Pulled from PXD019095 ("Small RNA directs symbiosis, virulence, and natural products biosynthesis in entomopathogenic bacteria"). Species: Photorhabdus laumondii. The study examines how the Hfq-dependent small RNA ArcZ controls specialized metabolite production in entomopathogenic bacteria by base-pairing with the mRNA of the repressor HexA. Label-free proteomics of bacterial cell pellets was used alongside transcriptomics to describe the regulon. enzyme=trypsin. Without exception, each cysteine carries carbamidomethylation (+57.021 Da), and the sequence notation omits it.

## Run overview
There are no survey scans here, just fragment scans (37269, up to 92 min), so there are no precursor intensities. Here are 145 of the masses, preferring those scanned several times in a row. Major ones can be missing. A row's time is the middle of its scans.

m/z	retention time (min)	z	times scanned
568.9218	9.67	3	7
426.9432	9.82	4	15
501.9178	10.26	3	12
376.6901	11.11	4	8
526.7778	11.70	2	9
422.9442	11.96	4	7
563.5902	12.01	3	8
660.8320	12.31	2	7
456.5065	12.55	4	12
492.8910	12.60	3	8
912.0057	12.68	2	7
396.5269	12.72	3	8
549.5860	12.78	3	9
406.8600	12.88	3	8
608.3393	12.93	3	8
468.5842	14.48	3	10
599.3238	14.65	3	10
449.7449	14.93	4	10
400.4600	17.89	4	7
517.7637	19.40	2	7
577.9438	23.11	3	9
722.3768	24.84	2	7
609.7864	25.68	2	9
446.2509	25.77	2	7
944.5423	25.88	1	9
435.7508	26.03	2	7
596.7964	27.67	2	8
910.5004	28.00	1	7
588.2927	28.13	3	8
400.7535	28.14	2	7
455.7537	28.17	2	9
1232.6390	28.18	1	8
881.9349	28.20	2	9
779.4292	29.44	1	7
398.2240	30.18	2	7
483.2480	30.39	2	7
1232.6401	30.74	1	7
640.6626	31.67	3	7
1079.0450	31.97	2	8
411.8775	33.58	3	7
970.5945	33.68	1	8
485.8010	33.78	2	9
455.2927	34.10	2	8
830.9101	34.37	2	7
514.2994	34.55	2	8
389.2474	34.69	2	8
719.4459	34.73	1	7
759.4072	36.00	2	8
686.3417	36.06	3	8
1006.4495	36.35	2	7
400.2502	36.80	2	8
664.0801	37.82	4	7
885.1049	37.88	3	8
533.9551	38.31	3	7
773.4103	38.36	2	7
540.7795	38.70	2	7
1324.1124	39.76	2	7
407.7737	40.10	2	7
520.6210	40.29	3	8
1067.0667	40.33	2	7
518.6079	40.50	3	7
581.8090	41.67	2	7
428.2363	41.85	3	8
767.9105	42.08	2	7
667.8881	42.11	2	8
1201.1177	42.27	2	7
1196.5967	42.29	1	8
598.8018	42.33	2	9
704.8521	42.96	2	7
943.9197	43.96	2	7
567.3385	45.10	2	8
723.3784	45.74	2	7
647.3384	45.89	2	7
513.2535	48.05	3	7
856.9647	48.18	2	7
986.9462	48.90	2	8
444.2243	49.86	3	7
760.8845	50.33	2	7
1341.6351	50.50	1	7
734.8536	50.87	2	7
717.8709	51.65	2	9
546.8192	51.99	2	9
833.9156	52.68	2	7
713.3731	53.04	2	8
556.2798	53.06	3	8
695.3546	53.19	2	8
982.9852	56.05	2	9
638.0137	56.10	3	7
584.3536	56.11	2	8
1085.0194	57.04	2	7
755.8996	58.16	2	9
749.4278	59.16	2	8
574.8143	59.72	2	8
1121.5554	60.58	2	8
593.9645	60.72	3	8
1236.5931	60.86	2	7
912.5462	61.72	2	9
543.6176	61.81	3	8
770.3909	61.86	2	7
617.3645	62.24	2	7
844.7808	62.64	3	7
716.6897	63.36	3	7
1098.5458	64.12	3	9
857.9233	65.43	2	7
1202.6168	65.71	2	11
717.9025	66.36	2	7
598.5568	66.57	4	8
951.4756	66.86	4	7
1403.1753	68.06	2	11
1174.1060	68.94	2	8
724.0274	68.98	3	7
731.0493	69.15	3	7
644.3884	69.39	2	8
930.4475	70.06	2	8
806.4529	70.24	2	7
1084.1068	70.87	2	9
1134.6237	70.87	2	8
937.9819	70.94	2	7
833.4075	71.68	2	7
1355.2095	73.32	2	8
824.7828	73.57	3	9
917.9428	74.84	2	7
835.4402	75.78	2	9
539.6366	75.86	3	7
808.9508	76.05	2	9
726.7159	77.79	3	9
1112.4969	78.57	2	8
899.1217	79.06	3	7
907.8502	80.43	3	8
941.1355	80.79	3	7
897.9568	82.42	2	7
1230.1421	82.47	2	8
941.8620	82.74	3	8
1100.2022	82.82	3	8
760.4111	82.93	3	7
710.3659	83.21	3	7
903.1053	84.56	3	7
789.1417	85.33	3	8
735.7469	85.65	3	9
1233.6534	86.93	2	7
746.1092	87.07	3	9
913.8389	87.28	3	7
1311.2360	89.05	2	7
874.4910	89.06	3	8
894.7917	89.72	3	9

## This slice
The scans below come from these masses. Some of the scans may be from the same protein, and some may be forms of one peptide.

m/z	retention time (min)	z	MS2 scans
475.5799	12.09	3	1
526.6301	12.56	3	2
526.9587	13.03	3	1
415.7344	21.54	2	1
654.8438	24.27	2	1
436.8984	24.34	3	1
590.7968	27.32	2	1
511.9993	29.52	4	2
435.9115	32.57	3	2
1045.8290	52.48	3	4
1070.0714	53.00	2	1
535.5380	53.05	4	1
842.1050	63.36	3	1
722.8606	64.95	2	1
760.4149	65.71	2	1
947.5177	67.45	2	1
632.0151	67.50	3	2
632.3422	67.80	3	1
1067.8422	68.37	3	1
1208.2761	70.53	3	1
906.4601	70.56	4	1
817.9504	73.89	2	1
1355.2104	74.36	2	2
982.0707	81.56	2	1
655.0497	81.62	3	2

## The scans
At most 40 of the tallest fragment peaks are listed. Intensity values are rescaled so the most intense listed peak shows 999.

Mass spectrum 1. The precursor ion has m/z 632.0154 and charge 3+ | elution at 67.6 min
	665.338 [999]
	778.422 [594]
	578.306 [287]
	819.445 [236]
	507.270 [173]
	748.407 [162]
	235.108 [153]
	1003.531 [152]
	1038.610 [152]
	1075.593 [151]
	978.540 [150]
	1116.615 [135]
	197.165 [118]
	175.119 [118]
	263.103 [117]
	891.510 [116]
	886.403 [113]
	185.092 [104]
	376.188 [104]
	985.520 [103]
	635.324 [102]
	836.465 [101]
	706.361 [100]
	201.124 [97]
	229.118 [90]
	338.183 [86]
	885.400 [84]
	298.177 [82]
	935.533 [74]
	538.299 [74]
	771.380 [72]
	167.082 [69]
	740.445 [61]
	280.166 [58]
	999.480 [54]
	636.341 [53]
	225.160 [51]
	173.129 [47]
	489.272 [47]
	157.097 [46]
First choice: MKDFLIAPSILSANFAR
Probability: 0.99
Fragment assignments:
ion	m/z
int(PS-CO)	157.097
int(PS-H2O)	167.082
int(SI-CO)	173.129
y1	175.119
int(PS)	185.092
int(SI)	201.124
int(DF-CO)	235.108
int(DF)	263.103
int(PSI-H2O)	280.166
int(PSI)	298.177
int(DFL)	376.188
int(DFLI)	489.272
y4	507.270
y10(2+)	538.299
y5	578.306
b5	635.324
y6	665.338
b6	748.407
y7	778.422
b7	819.445
y8	891.510
y9	978.540
b9-H2O	985.520
b9	1003.531
y10	1075.593
b10	1116.615

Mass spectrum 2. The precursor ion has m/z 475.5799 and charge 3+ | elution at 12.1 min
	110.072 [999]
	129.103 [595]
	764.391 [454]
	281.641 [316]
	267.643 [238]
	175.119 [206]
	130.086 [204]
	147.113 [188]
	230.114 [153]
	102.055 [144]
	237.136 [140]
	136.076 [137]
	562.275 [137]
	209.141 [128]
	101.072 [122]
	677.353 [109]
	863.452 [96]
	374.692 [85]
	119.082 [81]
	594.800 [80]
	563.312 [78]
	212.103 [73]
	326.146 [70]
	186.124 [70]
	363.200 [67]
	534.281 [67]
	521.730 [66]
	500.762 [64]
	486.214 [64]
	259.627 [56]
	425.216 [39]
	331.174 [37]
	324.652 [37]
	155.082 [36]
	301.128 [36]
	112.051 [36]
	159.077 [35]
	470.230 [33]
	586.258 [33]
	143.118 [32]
First choice: HVSTHVSNSISTR
Probability: 0.99
Fragment assignments:
ion	m/z
immonium H	110.072
y1	175.119
a2	209.141
b2	237.136
b5(2+)	281.641
int(STH)	326.146
b6(2+)	331.174
y3	363.200
b7(2+)	374.692
b4	425.216
y9(2+)	500.762
a5	534.281
b5	562.275
y5	563.312
y11(2+)	594.800
y6	677.353
y7	764.391
y8	863.452

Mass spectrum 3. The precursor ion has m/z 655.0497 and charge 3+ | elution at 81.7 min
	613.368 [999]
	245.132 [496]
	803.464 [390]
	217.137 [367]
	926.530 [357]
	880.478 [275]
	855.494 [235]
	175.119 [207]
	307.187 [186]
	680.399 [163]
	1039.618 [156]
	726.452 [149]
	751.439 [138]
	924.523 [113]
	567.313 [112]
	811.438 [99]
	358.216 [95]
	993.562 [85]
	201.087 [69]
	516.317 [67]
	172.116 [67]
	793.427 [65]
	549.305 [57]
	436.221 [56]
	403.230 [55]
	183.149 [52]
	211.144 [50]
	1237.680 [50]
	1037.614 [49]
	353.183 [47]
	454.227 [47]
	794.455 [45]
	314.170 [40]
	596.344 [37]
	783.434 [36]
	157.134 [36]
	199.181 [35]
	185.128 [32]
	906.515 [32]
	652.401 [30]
First choice: MLIPPGTTLLAEIPLLDR
Probability: 0.99
Fragment assignments:
ion	m/z
int(LA-CO)	157.134
y1	175.119
int(IP-CO)	183.149
int(LA)	185.128
int(AE)	201.087
int(IP)	211.144
a2	217.137
b2	245.132
y5(2+)	307.187
int(LAE)	314.170
int(PPGT)	353.183
b3	358.216
y3	403.230
int(PPGTT)	454.227
y4	516.317
int(PPGTTL)	567.313
y5-NH3	596.344
y5	613.368
y6	726.452
a8	783.434
b8-H2O	793.427
y15-H2O(2+)	794.455
y15(2+)	803.464
b8	811.438
y7	855.494
b9-H2O	906.515
b9	924.523
y8	926.530
b10	1037.614
y9	1039.618
b12	1237.680

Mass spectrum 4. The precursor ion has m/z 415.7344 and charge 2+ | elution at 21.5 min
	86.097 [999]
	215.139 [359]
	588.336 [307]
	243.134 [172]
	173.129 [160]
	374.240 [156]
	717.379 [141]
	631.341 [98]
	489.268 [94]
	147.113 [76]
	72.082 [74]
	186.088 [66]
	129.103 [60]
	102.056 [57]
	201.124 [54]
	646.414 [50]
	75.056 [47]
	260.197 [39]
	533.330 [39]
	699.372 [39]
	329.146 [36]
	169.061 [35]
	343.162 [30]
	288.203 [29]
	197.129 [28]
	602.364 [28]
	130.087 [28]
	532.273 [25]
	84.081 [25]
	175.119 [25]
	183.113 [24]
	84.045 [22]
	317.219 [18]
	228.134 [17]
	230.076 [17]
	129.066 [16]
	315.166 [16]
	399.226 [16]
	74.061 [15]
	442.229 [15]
First choice: LEVDGGIK
Probability: 0.99
Fragment assignments:
ion	m/z
immonium V	72.082
immonium E-H2O	84.045
immonium K-NH3	84.081
immonium L/I	86.097
immonium E	102.056
y1-H2O	129.103
y1-NH3	130.087
y1	147.113
a2	215.139
int(GGI)	228.134
int(DGG)	230.076
b2	243.134
y2	260.197
y3	317.219
int(VDGG)	329.146
int(DGGI)	343.162
y4	374.240
y5	489.268
y6	588.336
y7-H2O	699.372
y7	717.379

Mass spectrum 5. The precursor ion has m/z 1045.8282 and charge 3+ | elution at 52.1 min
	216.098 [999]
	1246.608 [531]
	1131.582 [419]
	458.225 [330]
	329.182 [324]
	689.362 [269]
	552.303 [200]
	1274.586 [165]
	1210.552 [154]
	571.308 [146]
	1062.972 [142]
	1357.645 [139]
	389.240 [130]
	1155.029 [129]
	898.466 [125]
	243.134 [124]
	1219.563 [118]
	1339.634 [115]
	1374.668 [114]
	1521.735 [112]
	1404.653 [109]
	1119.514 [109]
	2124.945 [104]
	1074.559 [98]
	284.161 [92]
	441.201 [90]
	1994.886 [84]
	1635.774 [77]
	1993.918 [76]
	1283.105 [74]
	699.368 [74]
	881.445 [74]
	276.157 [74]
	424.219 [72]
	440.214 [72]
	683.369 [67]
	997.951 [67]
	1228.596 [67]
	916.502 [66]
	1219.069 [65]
First choice: unidentified

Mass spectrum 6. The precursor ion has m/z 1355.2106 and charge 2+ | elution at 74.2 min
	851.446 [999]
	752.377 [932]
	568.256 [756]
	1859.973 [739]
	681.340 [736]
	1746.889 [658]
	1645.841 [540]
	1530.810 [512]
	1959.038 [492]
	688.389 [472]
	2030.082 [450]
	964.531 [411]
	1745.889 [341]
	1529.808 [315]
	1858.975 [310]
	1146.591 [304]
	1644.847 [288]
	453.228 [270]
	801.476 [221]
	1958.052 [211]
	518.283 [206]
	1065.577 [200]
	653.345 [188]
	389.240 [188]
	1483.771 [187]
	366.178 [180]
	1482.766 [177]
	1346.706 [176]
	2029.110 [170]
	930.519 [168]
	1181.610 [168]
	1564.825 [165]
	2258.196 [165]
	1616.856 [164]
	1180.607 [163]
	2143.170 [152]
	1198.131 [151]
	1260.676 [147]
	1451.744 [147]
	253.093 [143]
First choice: none found

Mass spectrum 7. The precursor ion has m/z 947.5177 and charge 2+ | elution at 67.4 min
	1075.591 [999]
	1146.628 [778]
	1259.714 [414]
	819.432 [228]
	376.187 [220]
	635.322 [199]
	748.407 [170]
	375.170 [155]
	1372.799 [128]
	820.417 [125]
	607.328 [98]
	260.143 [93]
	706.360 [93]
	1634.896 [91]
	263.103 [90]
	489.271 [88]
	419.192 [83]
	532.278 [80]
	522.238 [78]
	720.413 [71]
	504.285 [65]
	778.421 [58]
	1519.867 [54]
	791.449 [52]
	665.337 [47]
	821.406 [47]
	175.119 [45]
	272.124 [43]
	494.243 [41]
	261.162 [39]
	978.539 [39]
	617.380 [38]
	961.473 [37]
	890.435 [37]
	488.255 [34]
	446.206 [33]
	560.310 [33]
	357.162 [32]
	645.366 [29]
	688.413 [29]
Same neutral mass as scan 1, in a different charge state and at about the same time. Shared peaks include scan 1's b5, b6, y1, y6, y7, y9 and y10.
First choice: MKDFLIAPSILSANFAR
Probability: 0.99
Fragment assignments:
ion	m/z
y1	175.119
b2	260.143
int(FL)	261.162
int(DF)	263.103
b3-H2O	357.162
b3	375.170
int(DFL)	376.187
int(DFLI)	489.271
a4	494.243
int(KDFL)	504.285
b4	522.238
a5	607.328
b5	635.322
y6	665.337
a6	720.413
b6	748.407
y7	778.421
y9	978.539
y10	1075.591
y11	1146.628
y12	1259.714
y13	1372.799
y14	1519.867
y15	1634.896

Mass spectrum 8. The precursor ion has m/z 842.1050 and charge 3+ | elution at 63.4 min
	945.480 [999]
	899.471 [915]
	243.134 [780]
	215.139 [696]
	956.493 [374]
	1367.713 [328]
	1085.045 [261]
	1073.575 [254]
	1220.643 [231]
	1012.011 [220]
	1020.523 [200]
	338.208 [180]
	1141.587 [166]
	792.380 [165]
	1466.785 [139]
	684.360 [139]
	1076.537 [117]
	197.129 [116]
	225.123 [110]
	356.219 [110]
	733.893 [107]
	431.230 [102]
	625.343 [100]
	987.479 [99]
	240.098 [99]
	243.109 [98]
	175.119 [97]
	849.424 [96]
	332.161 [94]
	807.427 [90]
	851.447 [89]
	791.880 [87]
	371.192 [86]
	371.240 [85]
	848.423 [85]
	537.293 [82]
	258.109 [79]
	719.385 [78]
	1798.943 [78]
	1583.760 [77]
First choice: ELLEQNPSFVFFKPENYAPVR
Probability: 0.99
Fragment assignments:
ion	m/z
y1	175.119
int(PV)	197.129
a2	215.139
b2-H2O	225.123
int(EQ-H2O)	240.098
int(QN)	243.109
b2	243.134
int(EQ)	258.109
int(PSF)	332.161
b3-H2O	338.208
b3	356.219
int(LEQ)	371.192
y3	371.240
int(PSFV)	431.230
y9(2+)	537.293
y11(2+)	684.360
y6	719.385
y12(2+)	733.893
y13(2+)	807.427
y7	848.423
y15(2+)	899.471
y8	945.480
y16(2+)	956.493
y17-NH3(2+)	1012.011
y17(2+)	1020.523
y9	1073.575
y18-NH3(2+)	1076.537
y18(2+)	1085.045
y19(2+)	1141.587
y10	1220.643
y11	1367.713
y12	1466.785

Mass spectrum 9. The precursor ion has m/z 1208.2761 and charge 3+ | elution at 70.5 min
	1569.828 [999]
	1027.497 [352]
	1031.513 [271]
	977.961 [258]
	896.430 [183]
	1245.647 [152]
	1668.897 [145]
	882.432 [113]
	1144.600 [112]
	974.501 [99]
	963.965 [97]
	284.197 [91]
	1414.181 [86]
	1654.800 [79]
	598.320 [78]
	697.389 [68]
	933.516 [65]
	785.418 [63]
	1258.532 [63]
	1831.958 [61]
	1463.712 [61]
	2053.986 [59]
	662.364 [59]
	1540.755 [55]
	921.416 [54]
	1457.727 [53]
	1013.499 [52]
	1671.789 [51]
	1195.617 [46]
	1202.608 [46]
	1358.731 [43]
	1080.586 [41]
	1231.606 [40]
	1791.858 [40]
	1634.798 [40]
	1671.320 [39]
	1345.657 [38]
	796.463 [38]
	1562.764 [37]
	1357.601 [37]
First choice: VLAAGADVVHFDVMDNHYVPNLTIGPMVCQALR
Probability: 0.99
Fragment assignments:
ion	m/z
b3	284.197
b7	598.320
b8	697.389
y14(2+)	785.418
b9	796.463
b17(2+)	896.430
b10	933.516
y8	974.501
b18(2+)	977.961
b19(2+)	1027.497
y9	1031.513
b11	1080.586
y10	1144.600
b12	1195.617
precursor-NH3(3+)	1202.608
b23-NH3(2+)	1231.606
y11	1245.647
y23(2+)	1345.657
y12	1358.731
y24(2+)	1414.181
y25(2+)	1463.712
b15	1540.755
y14	1569.828
y29(2+)	1634.798
b16	1654.800
y15	1668.897
b17	1791.858
y16	1831.958
b19	2053.986

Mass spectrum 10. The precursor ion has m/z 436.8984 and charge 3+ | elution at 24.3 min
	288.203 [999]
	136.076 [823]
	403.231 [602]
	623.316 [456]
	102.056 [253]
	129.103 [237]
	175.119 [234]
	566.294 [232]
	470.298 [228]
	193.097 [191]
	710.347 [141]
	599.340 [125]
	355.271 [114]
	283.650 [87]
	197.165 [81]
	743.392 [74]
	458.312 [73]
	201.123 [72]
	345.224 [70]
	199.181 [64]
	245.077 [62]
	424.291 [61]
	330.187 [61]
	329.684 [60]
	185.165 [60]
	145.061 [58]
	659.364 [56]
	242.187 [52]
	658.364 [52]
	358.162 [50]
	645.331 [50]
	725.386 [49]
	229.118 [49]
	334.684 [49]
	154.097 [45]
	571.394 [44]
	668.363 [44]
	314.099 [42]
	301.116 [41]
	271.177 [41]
First choice: KIIDESGYDIR
Probability: 0.99
Fragment assignments:
ion	m/z
immonium E	102.056
immonium Y	136.076
int(SG)	145.061
y1	175.119
int(ID-CO)	201.123
int(ID)	229.118
b2	242.187
int(DE)	245.077
y2-NH3	271.177
y4(2+)	283.650
y2	288.203
b6-H2O(2+)	334.684
b3	355.271
int(IDE)	358.162
y3	403.231
b4	470.298
y4	566.294
b5	599.340
y5	623.316
b6-H2O	668.363
y6	710.347
b7-H2O	725.386
b7	743.392

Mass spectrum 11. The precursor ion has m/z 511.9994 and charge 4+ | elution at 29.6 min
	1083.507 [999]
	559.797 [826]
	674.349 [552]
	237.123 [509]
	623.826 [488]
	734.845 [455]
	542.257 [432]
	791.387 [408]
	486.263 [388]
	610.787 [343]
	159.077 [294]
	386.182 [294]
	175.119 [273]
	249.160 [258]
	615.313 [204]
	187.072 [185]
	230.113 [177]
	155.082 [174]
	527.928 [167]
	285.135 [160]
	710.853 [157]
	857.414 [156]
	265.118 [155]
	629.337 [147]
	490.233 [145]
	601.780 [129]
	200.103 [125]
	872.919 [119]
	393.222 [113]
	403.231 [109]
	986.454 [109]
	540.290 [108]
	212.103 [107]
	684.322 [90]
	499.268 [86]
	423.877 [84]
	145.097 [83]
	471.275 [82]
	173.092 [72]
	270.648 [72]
First choice: AGATYITFHPETSEHIDR
Probability: 0.99
Fragment assignments:
ion	m/z
int(AT-CO)	145.097
int(AT-H2O)	155.082
int(AT)	173.092
y1	175.119
b3	200.103
int(GAT-H2O)	212.103
int(GAT)	230.113
int(TY-CO)	237.123
int(TY)	265.118
y4(2+)	270.648
int(FH)	285.135
int(TFH)	386.182
y3	403.231
y12(3+)	490.233
int(ITFH)	499.268
y13(3+)	527.928
y4	540.290
y9(2+)	542.257
y10-H2O(2+)	601.780
y10(2+)	610.787
y11(2+)	684.322
y12(2+)	734.845
y13(2+)	791.387
y7	857.414
y14(2+)	872.919
y8	986.454
y9	1083.507

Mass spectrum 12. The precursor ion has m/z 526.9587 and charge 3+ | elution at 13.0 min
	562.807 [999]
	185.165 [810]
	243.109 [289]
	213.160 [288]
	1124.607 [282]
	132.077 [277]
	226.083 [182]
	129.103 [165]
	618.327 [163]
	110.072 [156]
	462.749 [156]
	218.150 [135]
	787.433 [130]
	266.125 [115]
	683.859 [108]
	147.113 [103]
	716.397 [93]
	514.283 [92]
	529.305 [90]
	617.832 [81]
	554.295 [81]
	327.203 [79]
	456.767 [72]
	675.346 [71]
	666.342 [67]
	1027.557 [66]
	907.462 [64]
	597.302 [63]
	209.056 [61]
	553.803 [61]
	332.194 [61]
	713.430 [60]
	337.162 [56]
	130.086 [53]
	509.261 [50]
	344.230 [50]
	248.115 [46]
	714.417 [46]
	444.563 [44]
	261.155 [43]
First choice: LVNQPN[Deamidated]AQGKPVNAK
Probability: 0.80
Other contenders: LVNQPNAQGKPVN[Deamidated]AK - 0.15
The site of the modification is ambiguous.
Fragment assignments (first sequence):
ion	m/z
y1-H2O	129.103
y1-NH3	130.086
y1	147.113
a2	185.165
b2	213.160
y2	218.150
int(NQ)	243.109
b3	327.203
y3	332.194
y9(2+)	456.767
y10(2+)	514.283
y11-NH3(2+)	554.295
y11(2+)	562.807
int(PN[Deamidated]AQGK)	597.302
y12-NH3(2+)	618.327
y13-NH3(2+)	675.346
y13(2+)	683.859
y7	713.430
y10	1027.557
y11	1124.607

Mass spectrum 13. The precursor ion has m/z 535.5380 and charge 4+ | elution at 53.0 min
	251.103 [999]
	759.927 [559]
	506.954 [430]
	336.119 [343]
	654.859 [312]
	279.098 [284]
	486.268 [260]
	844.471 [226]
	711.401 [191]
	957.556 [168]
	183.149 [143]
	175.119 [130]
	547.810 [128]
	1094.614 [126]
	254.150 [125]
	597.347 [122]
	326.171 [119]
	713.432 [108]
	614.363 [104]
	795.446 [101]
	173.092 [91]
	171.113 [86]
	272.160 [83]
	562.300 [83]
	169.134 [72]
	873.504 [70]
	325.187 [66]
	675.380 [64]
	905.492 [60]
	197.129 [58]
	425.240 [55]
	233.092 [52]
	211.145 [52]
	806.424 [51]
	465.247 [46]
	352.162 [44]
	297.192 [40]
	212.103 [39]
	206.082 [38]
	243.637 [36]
First choice: DYGITAPIDVHLMVKPVDR
Probability: 0.99
Fragment assignments:
ion	m/z
int(PV-CO)	169.134
int(GI)	171.113
int(TA)	173.092
y1	175.119
int(PI-CO)	183.149
int(PV)	197.129
int(PI)	211.145
y4(2+)	243.637
a2	251.103
int(GIT-H2O)	254.150
int(GIT)	272.160
b2	279.098
int(PID)	326.171
b3	336.119
int(DVH)	352.162
int(PIDV)	425.240
int(IDVH)	465.247
y4	486.268
y13(3+)	506.954
y9(2+)	547.810
int(PIDVH)	562.300
y10(2+)	597.347
y5	614.363
y11(2+)	654.859
int(PIDVHL)	675.380
y12(2+)	711.401
y6	713.432
y13(2+)	759.927
y14(2+)	795.446
y7	844.471
y8	957.556
y9	1094.614

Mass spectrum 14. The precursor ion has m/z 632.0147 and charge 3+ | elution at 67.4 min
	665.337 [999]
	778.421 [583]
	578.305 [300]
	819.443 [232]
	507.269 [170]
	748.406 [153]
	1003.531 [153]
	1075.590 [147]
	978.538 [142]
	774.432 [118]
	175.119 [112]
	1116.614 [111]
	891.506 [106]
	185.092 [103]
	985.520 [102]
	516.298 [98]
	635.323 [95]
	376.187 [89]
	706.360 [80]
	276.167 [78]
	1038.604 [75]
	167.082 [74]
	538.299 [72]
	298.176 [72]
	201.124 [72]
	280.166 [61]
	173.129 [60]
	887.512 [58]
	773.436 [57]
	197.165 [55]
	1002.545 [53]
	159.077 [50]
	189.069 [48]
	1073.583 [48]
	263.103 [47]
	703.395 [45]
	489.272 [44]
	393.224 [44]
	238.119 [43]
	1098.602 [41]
Same neutral mass as scan 7, at another charge and at about the same time. Shared peaks include scan 7's b5, b6, y1, y6, y7, y9 and y10.
First choice: MKDFLIAPSILSANFAR
Probability: 0.99
Fragment assignments:
ion	m/z
int(SA)	159.077
int(PS-H2O)	167.082
int(SI-CO)	173.129
y1	175.119
int(PS)	185.092
int(SI)	201.124
int(DF)	263.103
int(PSI-H2O)	280.166
int(PSI)	298.176
int(DFL)	376.187
y3	393.224
int(DFLI)	489.272
y4	507.269
y10(2+)	538.299
y5	578.305
b5	635.323
y6	665.337
b6	748.406
y7	778.421
b7	819.443
y8	891.506
y9	978.538
b9-H2O	985.520
b9	1003.531
y10	1075.590
b10-H2O	1098.602
b10	1116.614

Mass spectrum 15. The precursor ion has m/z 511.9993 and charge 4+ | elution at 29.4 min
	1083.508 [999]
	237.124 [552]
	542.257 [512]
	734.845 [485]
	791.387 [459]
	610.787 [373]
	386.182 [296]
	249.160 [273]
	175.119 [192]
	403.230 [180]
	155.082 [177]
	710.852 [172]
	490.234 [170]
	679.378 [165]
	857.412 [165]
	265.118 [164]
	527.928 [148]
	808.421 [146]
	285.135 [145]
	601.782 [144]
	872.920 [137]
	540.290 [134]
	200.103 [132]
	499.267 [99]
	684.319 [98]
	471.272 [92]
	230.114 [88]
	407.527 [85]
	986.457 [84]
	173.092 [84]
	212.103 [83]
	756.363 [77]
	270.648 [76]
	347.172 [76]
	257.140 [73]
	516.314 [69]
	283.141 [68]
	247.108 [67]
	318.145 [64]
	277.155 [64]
The same precursor as scan 11 and at about the same time. Recurring here: that scan's y9(2+), y10(2+), y11(2+), y12(2+), y12(3+), y13(2+), y13(3+) and y14(2+).
First choice: AGATYITFHPETSEHIDR
Probability: 0.99
Fragment assignments:
ion	m/z
int(AT-H2O)	155.082
int(AT)	173.092
y1	175.119
b3	200.103
int(GAT-H2O)	212.103
int(GAT)	230.114
int(TY-CO)	237.124
int(TY-H2O)	247.108
int(YI-CO)	249.160
int(FH-CO)	257.140
int(TY)	265.118
y4(2+)	270.648
int(YI)	277.155
b4-H2O	283.141
int(FH)	285.135
int(TFH)	386.182
y3	403.230
y10(3+)	407.527
y12(3+)	490.234
int(ITFH)	499.267
y13(3+)	527.928
y4	540.290
y9(2+)	542.257
y10-H2O(2+)	601.782
y10(2+)	610.787
y11(2+)	684.319
y12(2+)	734.845
y6	756.363
y13(2+)	791.387
y7	857.412
y14(2+)	872.920
y8	986.457
y9	1083.508

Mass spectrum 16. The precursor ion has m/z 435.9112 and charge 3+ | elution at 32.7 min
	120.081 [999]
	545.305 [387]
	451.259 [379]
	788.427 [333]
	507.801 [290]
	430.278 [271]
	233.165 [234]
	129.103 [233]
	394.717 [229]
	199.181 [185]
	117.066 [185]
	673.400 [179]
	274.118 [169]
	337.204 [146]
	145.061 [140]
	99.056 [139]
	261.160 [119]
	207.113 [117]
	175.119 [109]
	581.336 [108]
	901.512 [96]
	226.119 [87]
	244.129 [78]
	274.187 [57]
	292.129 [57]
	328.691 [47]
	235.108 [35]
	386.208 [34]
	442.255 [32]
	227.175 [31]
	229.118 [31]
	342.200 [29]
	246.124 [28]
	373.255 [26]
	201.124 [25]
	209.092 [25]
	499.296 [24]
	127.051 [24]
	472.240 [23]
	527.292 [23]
First choice: [Acetyl]-TNKILADIYGR
Probability: 0.80
Fragment assignments:
ion	m/z
y1	175.119
b6(2+)	342.200
b3	386.208
b4	499.296

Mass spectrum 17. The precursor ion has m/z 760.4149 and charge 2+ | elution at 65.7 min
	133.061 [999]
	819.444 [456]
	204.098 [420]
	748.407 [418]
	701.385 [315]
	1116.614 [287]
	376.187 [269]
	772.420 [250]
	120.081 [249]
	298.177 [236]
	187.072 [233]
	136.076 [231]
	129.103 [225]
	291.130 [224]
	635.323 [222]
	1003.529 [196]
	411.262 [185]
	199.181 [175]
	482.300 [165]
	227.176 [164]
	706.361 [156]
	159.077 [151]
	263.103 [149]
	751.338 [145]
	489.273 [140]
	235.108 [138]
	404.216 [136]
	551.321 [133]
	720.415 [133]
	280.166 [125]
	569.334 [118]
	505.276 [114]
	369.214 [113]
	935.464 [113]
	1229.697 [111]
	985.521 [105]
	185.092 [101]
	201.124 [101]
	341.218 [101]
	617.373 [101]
Against scan 7, this peptide measures about 374.21 Da lighter. Shared peaks include scan 7's b5 and b6. Moved by the same mass: that scan's y6 to 291.130 (y3 here), y7 to 404.216 (y4 here), y10 to 701.385 (y7 here), y11 to 772.420 (y8 here).
First choice: MKDFLIAPSILSAN
Probability: 0.99
Fragment assignments:
ion	m/z
immonium F	120.081
y1	133.061
int(SA)	159.077
int(PS)	185.092
y2-NH3	187.072
int(LI-CO)	199.181
int(SI)	201.124
y2	204.098
int(LI)	227.176
int(DF-CO)	235.108
int(DF)	263.103
int(PSI-H2O)	280.166
y3	291.130
int(PSI)	298.177
int(IAPS)	369.214
int(DFL)	376.187
y4	404.216
int(PSIL)	411.262
int(DFLI)	489.273
int(PSILSA)	569.334
b5	635.323
y7	701.385
a6	720.415
b6	748.407
y8	772.420
b7	819.444
b9-H2O	985.521
b9	1003.529
b10	1116.614
b11	1229.697

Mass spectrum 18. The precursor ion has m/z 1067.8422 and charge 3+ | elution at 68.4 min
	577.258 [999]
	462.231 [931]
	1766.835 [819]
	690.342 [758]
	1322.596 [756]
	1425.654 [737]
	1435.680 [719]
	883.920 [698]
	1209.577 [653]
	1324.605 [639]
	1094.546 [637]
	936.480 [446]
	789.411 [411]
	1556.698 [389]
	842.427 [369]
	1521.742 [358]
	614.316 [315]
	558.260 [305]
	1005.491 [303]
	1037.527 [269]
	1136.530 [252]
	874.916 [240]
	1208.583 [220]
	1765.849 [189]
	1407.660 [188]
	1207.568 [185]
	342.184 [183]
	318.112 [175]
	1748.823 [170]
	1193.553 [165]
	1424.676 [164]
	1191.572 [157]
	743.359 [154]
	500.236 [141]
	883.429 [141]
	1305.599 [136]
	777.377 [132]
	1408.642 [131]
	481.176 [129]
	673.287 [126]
First choice: no reliable match

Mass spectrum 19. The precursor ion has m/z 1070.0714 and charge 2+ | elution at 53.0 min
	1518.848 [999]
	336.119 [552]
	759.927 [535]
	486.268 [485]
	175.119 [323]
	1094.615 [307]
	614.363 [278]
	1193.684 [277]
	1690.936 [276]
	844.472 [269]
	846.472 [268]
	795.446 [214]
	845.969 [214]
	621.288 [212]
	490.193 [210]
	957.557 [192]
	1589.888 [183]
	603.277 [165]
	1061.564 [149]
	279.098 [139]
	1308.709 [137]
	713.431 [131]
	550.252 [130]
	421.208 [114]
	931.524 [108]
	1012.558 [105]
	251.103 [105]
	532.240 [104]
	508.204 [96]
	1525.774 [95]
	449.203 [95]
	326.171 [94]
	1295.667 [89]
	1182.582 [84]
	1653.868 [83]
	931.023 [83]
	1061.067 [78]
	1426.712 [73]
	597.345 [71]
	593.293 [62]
Same neutral mass as scan 13, in a different charge state and at about the same time. Shared peaks include that scan's y5, y6, y7, y8, y9, y10(2+), y13(2+) and y14(2+).
First choice: DYGITAPIDVHLMVKPVDR
Probability: 0.99
Fragment assignments:
ion	m/z
y1	175.119
a2	251.103
b2	279.098
int(PID)	326.171
b3	336.119
a4	421.208
b4	449.203
y4	486.268
b5-H2O	532.240
b5	550.252
a6	593.293
y10(2+)	597.345
b6-H2O	603.277
y5	614.363
b6	621.288
y6	713.431
y13(2+)	759.927
y14(2+)	795.446
y7	844.472
y15(2+)	845.969
y15(2+) M+1	846.472
y17(2+)	931.023
y17(2+) M+1	931.524
y8	957.557
y18(2+)	1012.558
precursor-H2O(2+)	1061.067
precursor-NH3(2+)	1061.564
y9	1094.615
b11	1182.582
y10	1193.684
b12	1295.667
y11	1308.709
b13	1426.712
y13	1518.848
b14	1525.774
y14	1589.888
b15	1653.868
y15	1690.936

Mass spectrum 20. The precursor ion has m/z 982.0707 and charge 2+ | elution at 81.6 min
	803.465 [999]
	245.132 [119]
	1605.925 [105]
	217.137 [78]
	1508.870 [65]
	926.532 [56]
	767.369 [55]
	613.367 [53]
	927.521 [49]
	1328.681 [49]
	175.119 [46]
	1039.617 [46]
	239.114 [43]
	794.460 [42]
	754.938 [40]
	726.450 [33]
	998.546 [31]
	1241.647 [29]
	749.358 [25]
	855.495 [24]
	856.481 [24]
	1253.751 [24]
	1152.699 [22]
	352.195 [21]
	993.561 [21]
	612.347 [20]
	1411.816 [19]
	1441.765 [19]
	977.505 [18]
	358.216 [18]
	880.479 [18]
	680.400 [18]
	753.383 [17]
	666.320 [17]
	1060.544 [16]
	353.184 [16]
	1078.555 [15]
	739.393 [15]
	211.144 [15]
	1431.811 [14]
Same neutral mass as scan 3, at another charge and at about the same time. The peaks in common include scan 3's b3, y1, y5, y6, y7, y8, y9 and y15(2+).
First choice: MLIPPGTTLLAEIPLLDR
Probability: 0.99
Fragment assignments:
ion	m/z
y1	175.119
int(IP)	211.144
a2	217.137
b2	245.132
int(PPGT)	353.184
b3	358.216
y5	613.367
y6	726.450
y14(2+)	754.938
y15-H2O(2+)	794.460
y15(2+)	803.465
y7	855.495
y8	926.532
y9	1039.617
y10	1152.699
y11	1253.751
y13	1411.816
y14	1508.870
y15	1605.925
Likely also present: THLQDATPLTLGQEISGWAAMLTHNLK, charge 3, m/z 982.84; its peaks: b2 239.114, b3 352.195, y5 612.347, b6 666.320, b7 767.369, y7 856.481, y8 927.521, b9 977.505, y9 998.546, b10 1078.555, y11 1241.647, y12 1328.681, y13 1441.765

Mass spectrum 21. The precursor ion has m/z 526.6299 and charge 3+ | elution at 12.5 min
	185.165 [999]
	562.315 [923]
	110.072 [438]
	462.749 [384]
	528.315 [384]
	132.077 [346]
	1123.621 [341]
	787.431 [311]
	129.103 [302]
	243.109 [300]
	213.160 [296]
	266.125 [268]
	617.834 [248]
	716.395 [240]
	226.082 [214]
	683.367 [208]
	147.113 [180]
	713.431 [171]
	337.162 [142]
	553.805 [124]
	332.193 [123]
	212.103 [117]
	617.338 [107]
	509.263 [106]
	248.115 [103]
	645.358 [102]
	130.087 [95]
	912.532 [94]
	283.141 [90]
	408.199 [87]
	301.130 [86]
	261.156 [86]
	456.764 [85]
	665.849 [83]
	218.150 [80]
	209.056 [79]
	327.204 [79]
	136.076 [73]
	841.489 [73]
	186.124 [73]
First choice: LVNQPNAQGKPVNAK
Probability: 0.99
Fragment assignments:
ion	m/z
y1-H2O	129.103
y1-NH3	130.087
y1	147.113
a2	185.165
int(GK)	186.124
int(PN)	212.103
b2	213.160
y2	218.150
int(NQ)	243.109
int(PNA)	283.141
b3	327.204
y3	332.193
y9(2+)	456.764
y5	528.315
y11-NH3(2+)	553.805
y11(2+)	562.315
y12-NH3(2+)	617.834
y13(2+)	683.367
y7	713.431
b14(2+)	716.395
y8	841.489
y9	912.532
y11	1123.621
Likely also present: GAHAAIEAAGGK, charge 2, m/z 526.78; its peaks: y3 261.156, b3 266.125, b4 337.162, b5 408.199, y7 645.358, y9 787.431

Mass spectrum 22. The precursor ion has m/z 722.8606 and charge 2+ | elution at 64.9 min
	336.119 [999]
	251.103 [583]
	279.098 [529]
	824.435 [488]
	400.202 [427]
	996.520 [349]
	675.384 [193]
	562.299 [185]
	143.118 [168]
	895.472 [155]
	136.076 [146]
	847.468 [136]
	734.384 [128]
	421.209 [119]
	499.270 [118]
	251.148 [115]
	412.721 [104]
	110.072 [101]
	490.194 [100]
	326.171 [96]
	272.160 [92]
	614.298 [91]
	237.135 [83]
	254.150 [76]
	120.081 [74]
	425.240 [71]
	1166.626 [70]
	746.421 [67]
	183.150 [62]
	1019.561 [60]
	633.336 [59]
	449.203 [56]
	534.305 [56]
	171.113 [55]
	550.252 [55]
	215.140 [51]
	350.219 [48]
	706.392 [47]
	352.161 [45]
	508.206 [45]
Compared with scan 13, this peptide measures about 694.42 Da lighter. Shared peaks include that scan's b2 and b3. Shifted by that mass, divided by the ion's charge: that scan's y9 to 400.202 (y3 here), y13(2+) to 412.721 (y7(2+) here).
First choice: DYGITAPIDVHLM
Probability: 0.99
Fragment assignments:
ion	m/z
immonium H	110.072
immonium Y	136.076
int(GI-CO)	143.118
int(GI)	171.113
int(IT)	215.140
int(VH)	237.135
a2	251.103
int(HL)	251.148
int(GIT-H2O)	254.150
int(GIT)	272.160
b2	279.098
int(PID)	326.171
b3	336.119
int(VHL)	350.219
int(DVH)	352.161
y3	400.202
y7(2+)	412.721
a4	421.209
int(PIDV)	425.240
b4	449.203
y4	499.270
b5	550.252
int(PIDVH)	562.299
y5	614.298
int(PIDVHL)	675.384
y7	824.435
y8	895.472
y9	996.520
y11	1166.626

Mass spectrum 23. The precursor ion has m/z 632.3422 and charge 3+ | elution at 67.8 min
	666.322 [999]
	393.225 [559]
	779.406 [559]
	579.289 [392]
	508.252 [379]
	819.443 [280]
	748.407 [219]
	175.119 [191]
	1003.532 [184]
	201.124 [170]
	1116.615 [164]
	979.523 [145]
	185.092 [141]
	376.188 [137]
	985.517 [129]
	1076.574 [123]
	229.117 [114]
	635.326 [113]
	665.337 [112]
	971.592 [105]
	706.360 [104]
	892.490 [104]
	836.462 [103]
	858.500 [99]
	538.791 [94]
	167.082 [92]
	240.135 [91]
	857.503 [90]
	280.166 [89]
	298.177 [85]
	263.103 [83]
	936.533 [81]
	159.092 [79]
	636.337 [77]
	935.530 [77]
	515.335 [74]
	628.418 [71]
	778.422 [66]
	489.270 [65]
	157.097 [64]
Compared with scan 1, the neutral mass is about 0.98 Da heavier. Shared peaks include that scan's b5, b6, b7, b9, b10 and y1. Moved by the same mass: scan 1's y4 to 508.252, y5 to 579.289, y6 to 666.322, y7 to 779.406, y8 to 892.490.
First choice: MKDFLIAPSILSAN[Deamidated]FAR
Probability: 0.99
Fragment assignments:
ion	m/z
int(PS-CO)	157.097
int(PS-H2O)	167.082
y1	175.119
int(PS)	185.092
int(SI)	201.124
int(DF)	263.103
int(PSI-H2O)	280.166
int(PSI)	298.177
int(DFL)	376.188
y3	393.225
int(DFLI)	489.270
y4	508.252
y10(2+)	538.791
y5	579.289
b5	635.326
b5 M+1	636.337
y6	666.322
b6	748.407
y7	779.406
b7	819.443
y8	892.490
y9	979.523
b9-H2O	985.517
b9	1003.532
y10	1076.574
b10	1116.615

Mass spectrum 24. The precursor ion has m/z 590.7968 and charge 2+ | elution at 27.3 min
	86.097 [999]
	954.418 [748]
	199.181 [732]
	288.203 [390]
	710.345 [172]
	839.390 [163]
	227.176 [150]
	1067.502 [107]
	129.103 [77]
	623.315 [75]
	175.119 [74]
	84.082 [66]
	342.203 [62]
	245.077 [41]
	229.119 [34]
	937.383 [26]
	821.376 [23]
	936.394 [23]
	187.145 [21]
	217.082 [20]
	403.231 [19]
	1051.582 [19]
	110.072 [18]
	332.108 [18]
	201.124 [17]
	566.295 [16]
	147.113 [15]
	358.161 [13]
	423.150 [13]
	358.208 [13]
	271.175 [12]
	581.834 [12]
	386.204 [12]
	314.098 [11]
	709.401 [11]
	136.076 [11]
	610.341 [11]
Relative to scan 10, the neutral mass is about 128.09 Da lighter. The peaks in common include that scan's y1, y2, y3, y4, y5 and y6. Shifted by that mass: that scan's b3 to 227.176 (b2 here), b4 to 342.203 (b3 here).
First choice: IIDESGYDIR
Probability: 0.99
Fragment assignments:
ion	m/z
immonium L/I	86.097
immonium Y	136.076
y1	175.119
a2	199.181
int(ID-CO)	201.124
int(ES)	217.082
b2	227.176
int(ID)	229.119
int(DE)	245.077
y2-NH3	271.175
y2	288.203
int(DES-H2O)	314.098
int(DES)	332.108
b3	342.203
int(IDE)	358.161
y3-NH3	386.204
y3	403.231
int(SGYD)	423.150
y4	566.295
y5	623.315
y6	710.345
y7-H2O	821.376
y7	839.390
y8-NH3	937.383
y8	954.418
y9	1067.502

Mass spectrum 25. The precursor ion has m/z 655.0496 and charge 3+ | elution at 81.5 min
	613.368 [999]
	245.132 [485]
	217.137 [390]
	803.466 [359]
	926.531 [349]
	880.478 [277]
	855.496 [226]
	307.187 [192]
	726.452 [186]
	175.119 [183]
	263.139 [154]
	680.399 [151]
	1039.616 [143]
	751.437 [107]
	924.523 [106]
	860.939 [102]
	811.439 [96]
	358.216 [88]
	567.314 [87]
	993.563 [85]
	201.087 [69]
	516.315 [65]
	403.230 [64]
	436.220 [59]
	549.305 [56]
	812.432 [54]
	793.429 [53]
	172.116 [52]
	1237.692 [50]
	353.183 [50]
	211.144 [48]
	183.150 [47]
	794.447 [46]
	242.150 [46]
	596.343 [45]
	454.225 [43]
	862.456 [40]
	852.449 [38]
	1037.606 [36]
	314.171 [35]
The same neutral mass as scan 20, in a different charge state and at about the same time. Recurring here: that scan's b3, y1, y5, y6, y7, y8, y9 and y15(2+).
First choice: MLIPPGTTLLAEIPLLDR
Probability: 0.99
Fragment assignments:
ion	m/z
y1	175.119
int(IP-CO)	183.150
int(AE)	201.087
int(IP)	211.144
a2	217.137
b2	245.132
y5(2+)	307.187
int(LAE)	314.171
int(PPGT)	353.183
b3	358.216
y3	403.230
int(PPGTT)	454.225
y4	516.315
int(PPGTTL)	567.314
y5-NH3	596.343
y5	613.368
y6	726.452
b8-H2O	793.429
y15(2+)	803.466
b8	811.439
b8 M+1	812.432
y7	855.496
b9	924.523
y8	926.531
b10	1037.606
y9	1039.616
b12	1237.692

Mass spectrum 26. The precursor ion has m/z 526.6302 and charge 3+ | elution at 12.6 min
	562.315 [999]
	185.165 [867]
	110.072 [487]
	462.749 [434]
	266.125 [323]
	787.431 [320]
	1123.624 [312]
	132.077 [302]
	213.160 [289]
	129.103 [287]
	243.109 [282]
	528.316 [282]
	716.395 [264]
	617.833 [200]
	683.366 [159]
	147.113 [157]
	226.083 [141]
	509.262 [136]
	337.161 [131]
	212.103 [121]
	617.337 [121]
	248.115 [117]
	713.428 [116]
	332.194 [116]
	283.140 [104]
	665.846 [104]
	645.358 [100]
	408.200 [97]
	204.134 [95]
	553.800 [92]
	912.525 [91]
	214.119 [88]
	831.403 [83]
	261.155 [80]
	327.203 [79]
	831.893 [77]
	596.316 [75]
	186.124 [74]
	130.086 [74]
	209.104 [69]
Same precursor as scan 21 and at about the same time. Shared peaks include that scan's y1, y3, y5, y7, y9, y11, y11(2+) and y13(2+).
First choice: LVNQPNAQGKPVNAK
Probability: 0.99
Fragment assignments:
ion	m/z
y1-H2O	129.103
y1-NH3	130.086
y1	147.113
a2	185.165
int(GK)	186.124
int(PN)	212.103
b2	213.160
int(VN)	214.119
int(NQ)	243.109
int(PNA)	283.140
b3	327.203
y3	332.194
y5	528.316
y11-NH3(2+)	553.800
y11(2+)	562.315
int(PNAQGK)	596.316
y12-NH3(2+)	617.833
y13(2+)	683.366
y7	713.428
b14(2+)	716.395
y9	912.525
y11	1123.624
Likely also present: GAHAAIEAAGGK, charge 2, m/z 526.78; its peaks: y2 204.134, y3 261.155, b3 266.125, b4 337.161, b5 408.200, y7 645.358, y9 787.431

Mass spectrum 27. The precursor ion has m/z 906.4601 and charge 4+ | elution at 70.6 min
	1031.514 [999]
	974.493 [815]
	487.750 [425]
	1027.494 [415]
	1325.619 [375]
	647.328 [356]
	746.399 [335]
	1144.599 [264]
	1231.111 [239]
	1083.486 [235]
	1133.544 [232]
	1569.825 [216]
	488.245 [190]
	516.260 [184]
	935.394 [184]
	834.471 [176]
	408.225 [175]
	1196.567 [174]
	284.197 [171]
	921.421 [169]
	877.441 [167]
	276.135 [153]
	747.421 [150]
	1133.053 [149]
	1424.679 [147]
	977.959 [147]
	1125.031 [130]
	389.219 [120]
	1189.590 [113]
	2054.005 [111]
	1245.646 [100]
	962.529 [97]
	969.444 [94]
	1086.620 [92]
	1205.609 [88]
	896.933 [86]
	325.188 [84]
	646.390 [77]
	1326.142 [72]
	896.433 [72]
The same neutral mass as scan 9, at another charge and at about the same time. Recurring here: scan 9's b17(2+), b18(2+), b19(2+), y8, y9, y10, y11 and y14.
First choice: VLAAGADVVHFDVMDNHYVPNLTIGPMVCQALR
Probability: 0.90
Fragment assignments:
ion	m/z
b3	284.197
int(PNL)	325.188
y8(2+)	487.750
y8(2+) M+1	488.245
y9(2+)	516.260
y5	647.328
y6	746.399
y7	877.441
b17(2+)	896.433
b17(2+) M+1	896.933
b18-NH3(2+)	969.444
y8	974.493
b18(2+)	977.959
b19(2+)	1027.494
y9	1031.514
b21(2+)	1133.053
b21(2+) M+1	1133.544
y10	1144.599
b22(2+)	1189.590
y21-H2O(2+)	1205.609
b23-H2O(2+)	1231.111
y11	1245.646
y14	1569.825

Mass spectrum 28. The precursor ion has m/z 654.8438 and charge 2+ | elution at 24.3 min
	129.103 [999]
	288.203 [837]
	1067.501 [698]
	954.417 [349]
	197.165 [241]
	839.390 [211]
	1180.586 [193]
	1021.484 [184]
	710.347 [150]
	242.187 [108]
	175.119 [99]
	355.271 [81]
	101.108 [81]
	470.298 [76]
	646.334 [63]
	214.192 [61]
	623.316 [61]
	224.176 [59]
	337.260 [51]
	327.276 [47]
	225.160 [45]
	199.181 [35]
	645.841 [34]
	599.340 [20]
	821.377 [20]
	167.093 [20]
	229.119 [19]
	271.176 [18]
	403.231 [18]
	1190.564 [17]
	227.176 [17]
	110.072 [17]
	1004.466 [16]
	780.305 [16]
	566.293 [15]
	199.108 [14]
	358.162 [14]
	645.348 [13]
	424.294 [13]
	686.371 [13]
Same neutral mass as scan 10, in a different charge state and at about the same time. The peaks in common include that scan's b4, b5, y1, y2, y3, y4, y5 and y6.
First choice: KIIDESGYDIR
Probability: 0.99
Fragment assignments:
ion	m/z
a1	101.108
y1	175.119
int(II-CO)	199.181
a2	214.192
b2-H2O	224.176
b2-NH3	225.160
int(II)	227.176
int(ID)	229.119
b2	242.187
y2-NH3	271.176
y2	288.203
a3	327.276
b3-H2O	337.260
b3	355.271
int(IDE)	358.162
y3	403.231
b4	470.298
y4	566.293
b5	599.340
y5	623.316
precursor-H2O(2+)	645.841
precursor-NH3(2+)	646.334
b6	686.371
y6	710.347
y7-H2O	821.377
y7	839.390
y8	954.417
b9-NH3	1004.466
b9	1021.484
y9	1067.501
y10	1180.586

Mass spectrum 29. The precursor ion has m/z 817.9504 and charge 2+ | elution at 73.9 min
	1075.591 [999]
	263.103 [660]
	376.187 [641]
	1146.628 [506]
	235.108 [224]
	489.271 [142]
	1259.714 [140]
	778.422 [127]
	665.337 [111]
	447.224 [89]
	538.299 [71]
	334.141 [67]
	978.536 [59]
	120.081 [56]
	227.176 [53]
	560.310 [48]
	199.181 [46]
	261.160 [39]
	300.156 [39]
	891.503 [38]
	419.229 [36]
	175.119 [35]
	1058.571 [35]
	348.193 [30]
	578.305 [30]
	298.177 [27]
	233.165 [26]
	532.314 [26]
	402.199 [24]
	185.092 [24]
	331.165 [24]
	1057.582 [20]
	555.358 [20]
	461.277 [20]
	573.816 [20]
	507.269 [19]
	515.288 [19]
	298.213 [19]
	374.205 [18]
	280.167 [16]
Relative to scan 7, this peptide measures about 259.13 Da lighter. Recurring here: scan 7's y1, y6, y7, y9, y10, y11 and y12. Shifted by that mass: that scan's b4 to 263.103 (b2 here), b5 to 376.187 (b3 here), b6 to 489.271 (b4 here).
First choice: DFLIAPSILSANFAR
Probability: 0.99
Fragment assignments:
ion	m/z
immonium F	120.081
y1	175.119
int(PS)	185.092
int(LI-CO)	199.181
int(LI)	227.176
int(FL-CO)	233.165
a2	235.108
int(FL)	261.160
b2	263.103
int(PSI-H2O)	280.167
int(PSI)	298.177
int(LIA)	298.213
a3	348.193
b3	376.187
a4	461.277
b4	489.271
y4	507.269
a5	532.314
y10(2+)	538.299
b5	560.310
y11(2+)	573.816
y5	578.305
y6	665.337
y7	778.422
y8	891.503
y9	978.536
y10-NH3	1058.571
y10	1075.591
y11	1146.628
y12	1259.714

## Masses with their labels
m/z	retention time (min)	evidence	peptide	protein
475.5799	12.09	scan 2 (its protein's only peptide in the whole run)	HVSTHVSNSISTR	Glycosyltransferase (A0A6L9JUL9) (rests on one peptide)
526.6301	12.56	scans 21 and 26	LVNQPNAQGKPVNAK	mltA
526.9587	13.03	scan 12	LVNQPN[Deamidated]AQGKPVNAK (site uncertain)	mltA
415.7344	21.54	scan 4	LEVDGGIK	rpe
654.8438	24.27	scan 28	KIIDESGYDIR	rpe
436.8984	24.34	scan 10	KIIDESGYDIR	rpe
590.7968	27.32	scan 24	IIDESGYDIR	rpe
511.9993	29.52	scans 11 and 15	AGATYITFHPETSEHIDR	rpe
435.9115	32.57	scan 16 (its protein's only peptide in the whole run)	[Acetyl]-TNKILADIYGR (uncertain)	Phage baseplate protein (A0A6L9JG77), if the peptide is right (rests on one peptide)
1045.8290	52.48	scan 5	unknown	-
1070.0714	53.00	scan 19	DYGITAPIDVHLMVKPVDR	rpe
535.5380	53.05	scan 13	DYGITAPIDVHLMVKPVDR	rpe
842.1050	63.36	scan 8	ELLEQNPSFVFFKPENYAPVR	mltA
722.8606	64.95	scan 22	DYGITAPIDVHLM	rpe
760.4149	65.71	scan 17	MKDFLIAPSILSAN	rpe
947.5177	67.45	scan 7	MKDFLIAPSILSANFAR	rpe
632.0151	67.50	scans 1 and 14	MKDFLIAPSILSANFAR	rpe
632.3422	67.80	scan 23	MKDFLIAPSILSAN[Deamidated]FAR	rpe
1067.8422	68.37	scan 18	unknown	-
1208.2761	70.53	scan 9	VLAAGADVVHFDVMDNHYVPNLTIGPMVCQALR	rpe
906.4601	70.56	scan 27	VLAAGADVVHFDVMDNHYVPNLTIGPMVCQALR	rpe
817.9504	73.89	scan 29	DFLIAPSILSANFAR	rpe
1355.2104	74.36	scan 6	unknown	-
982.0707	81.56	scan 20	MLIPPGTTLLAEIPLLDR	mltA
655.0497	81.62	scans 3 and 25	MLIPPGTTLLAEIPLLDR	mltA

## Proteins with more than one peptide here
- Scans 1, 4, 7, 9, 10, 11, 13, 14, 15, 17, 19, 22, 23, 24, 27, 28 and 29: 10 peptides of Ribulose-phosphate 3-epimerase (rpe, A0A6L9JNH3). These scans cover residues 1-17, 25-76, 84-101 and 163-181 of its 226 residues.
- Scans 3, 8, 12, 20, 21, 25 and 26: 3 peptides of Membrane-bound lytic murein transglycosylase A (mltA, A0A6L9JLL9). These scans cover residues 42-56, 245-265 and 283-300 of its 365 residues.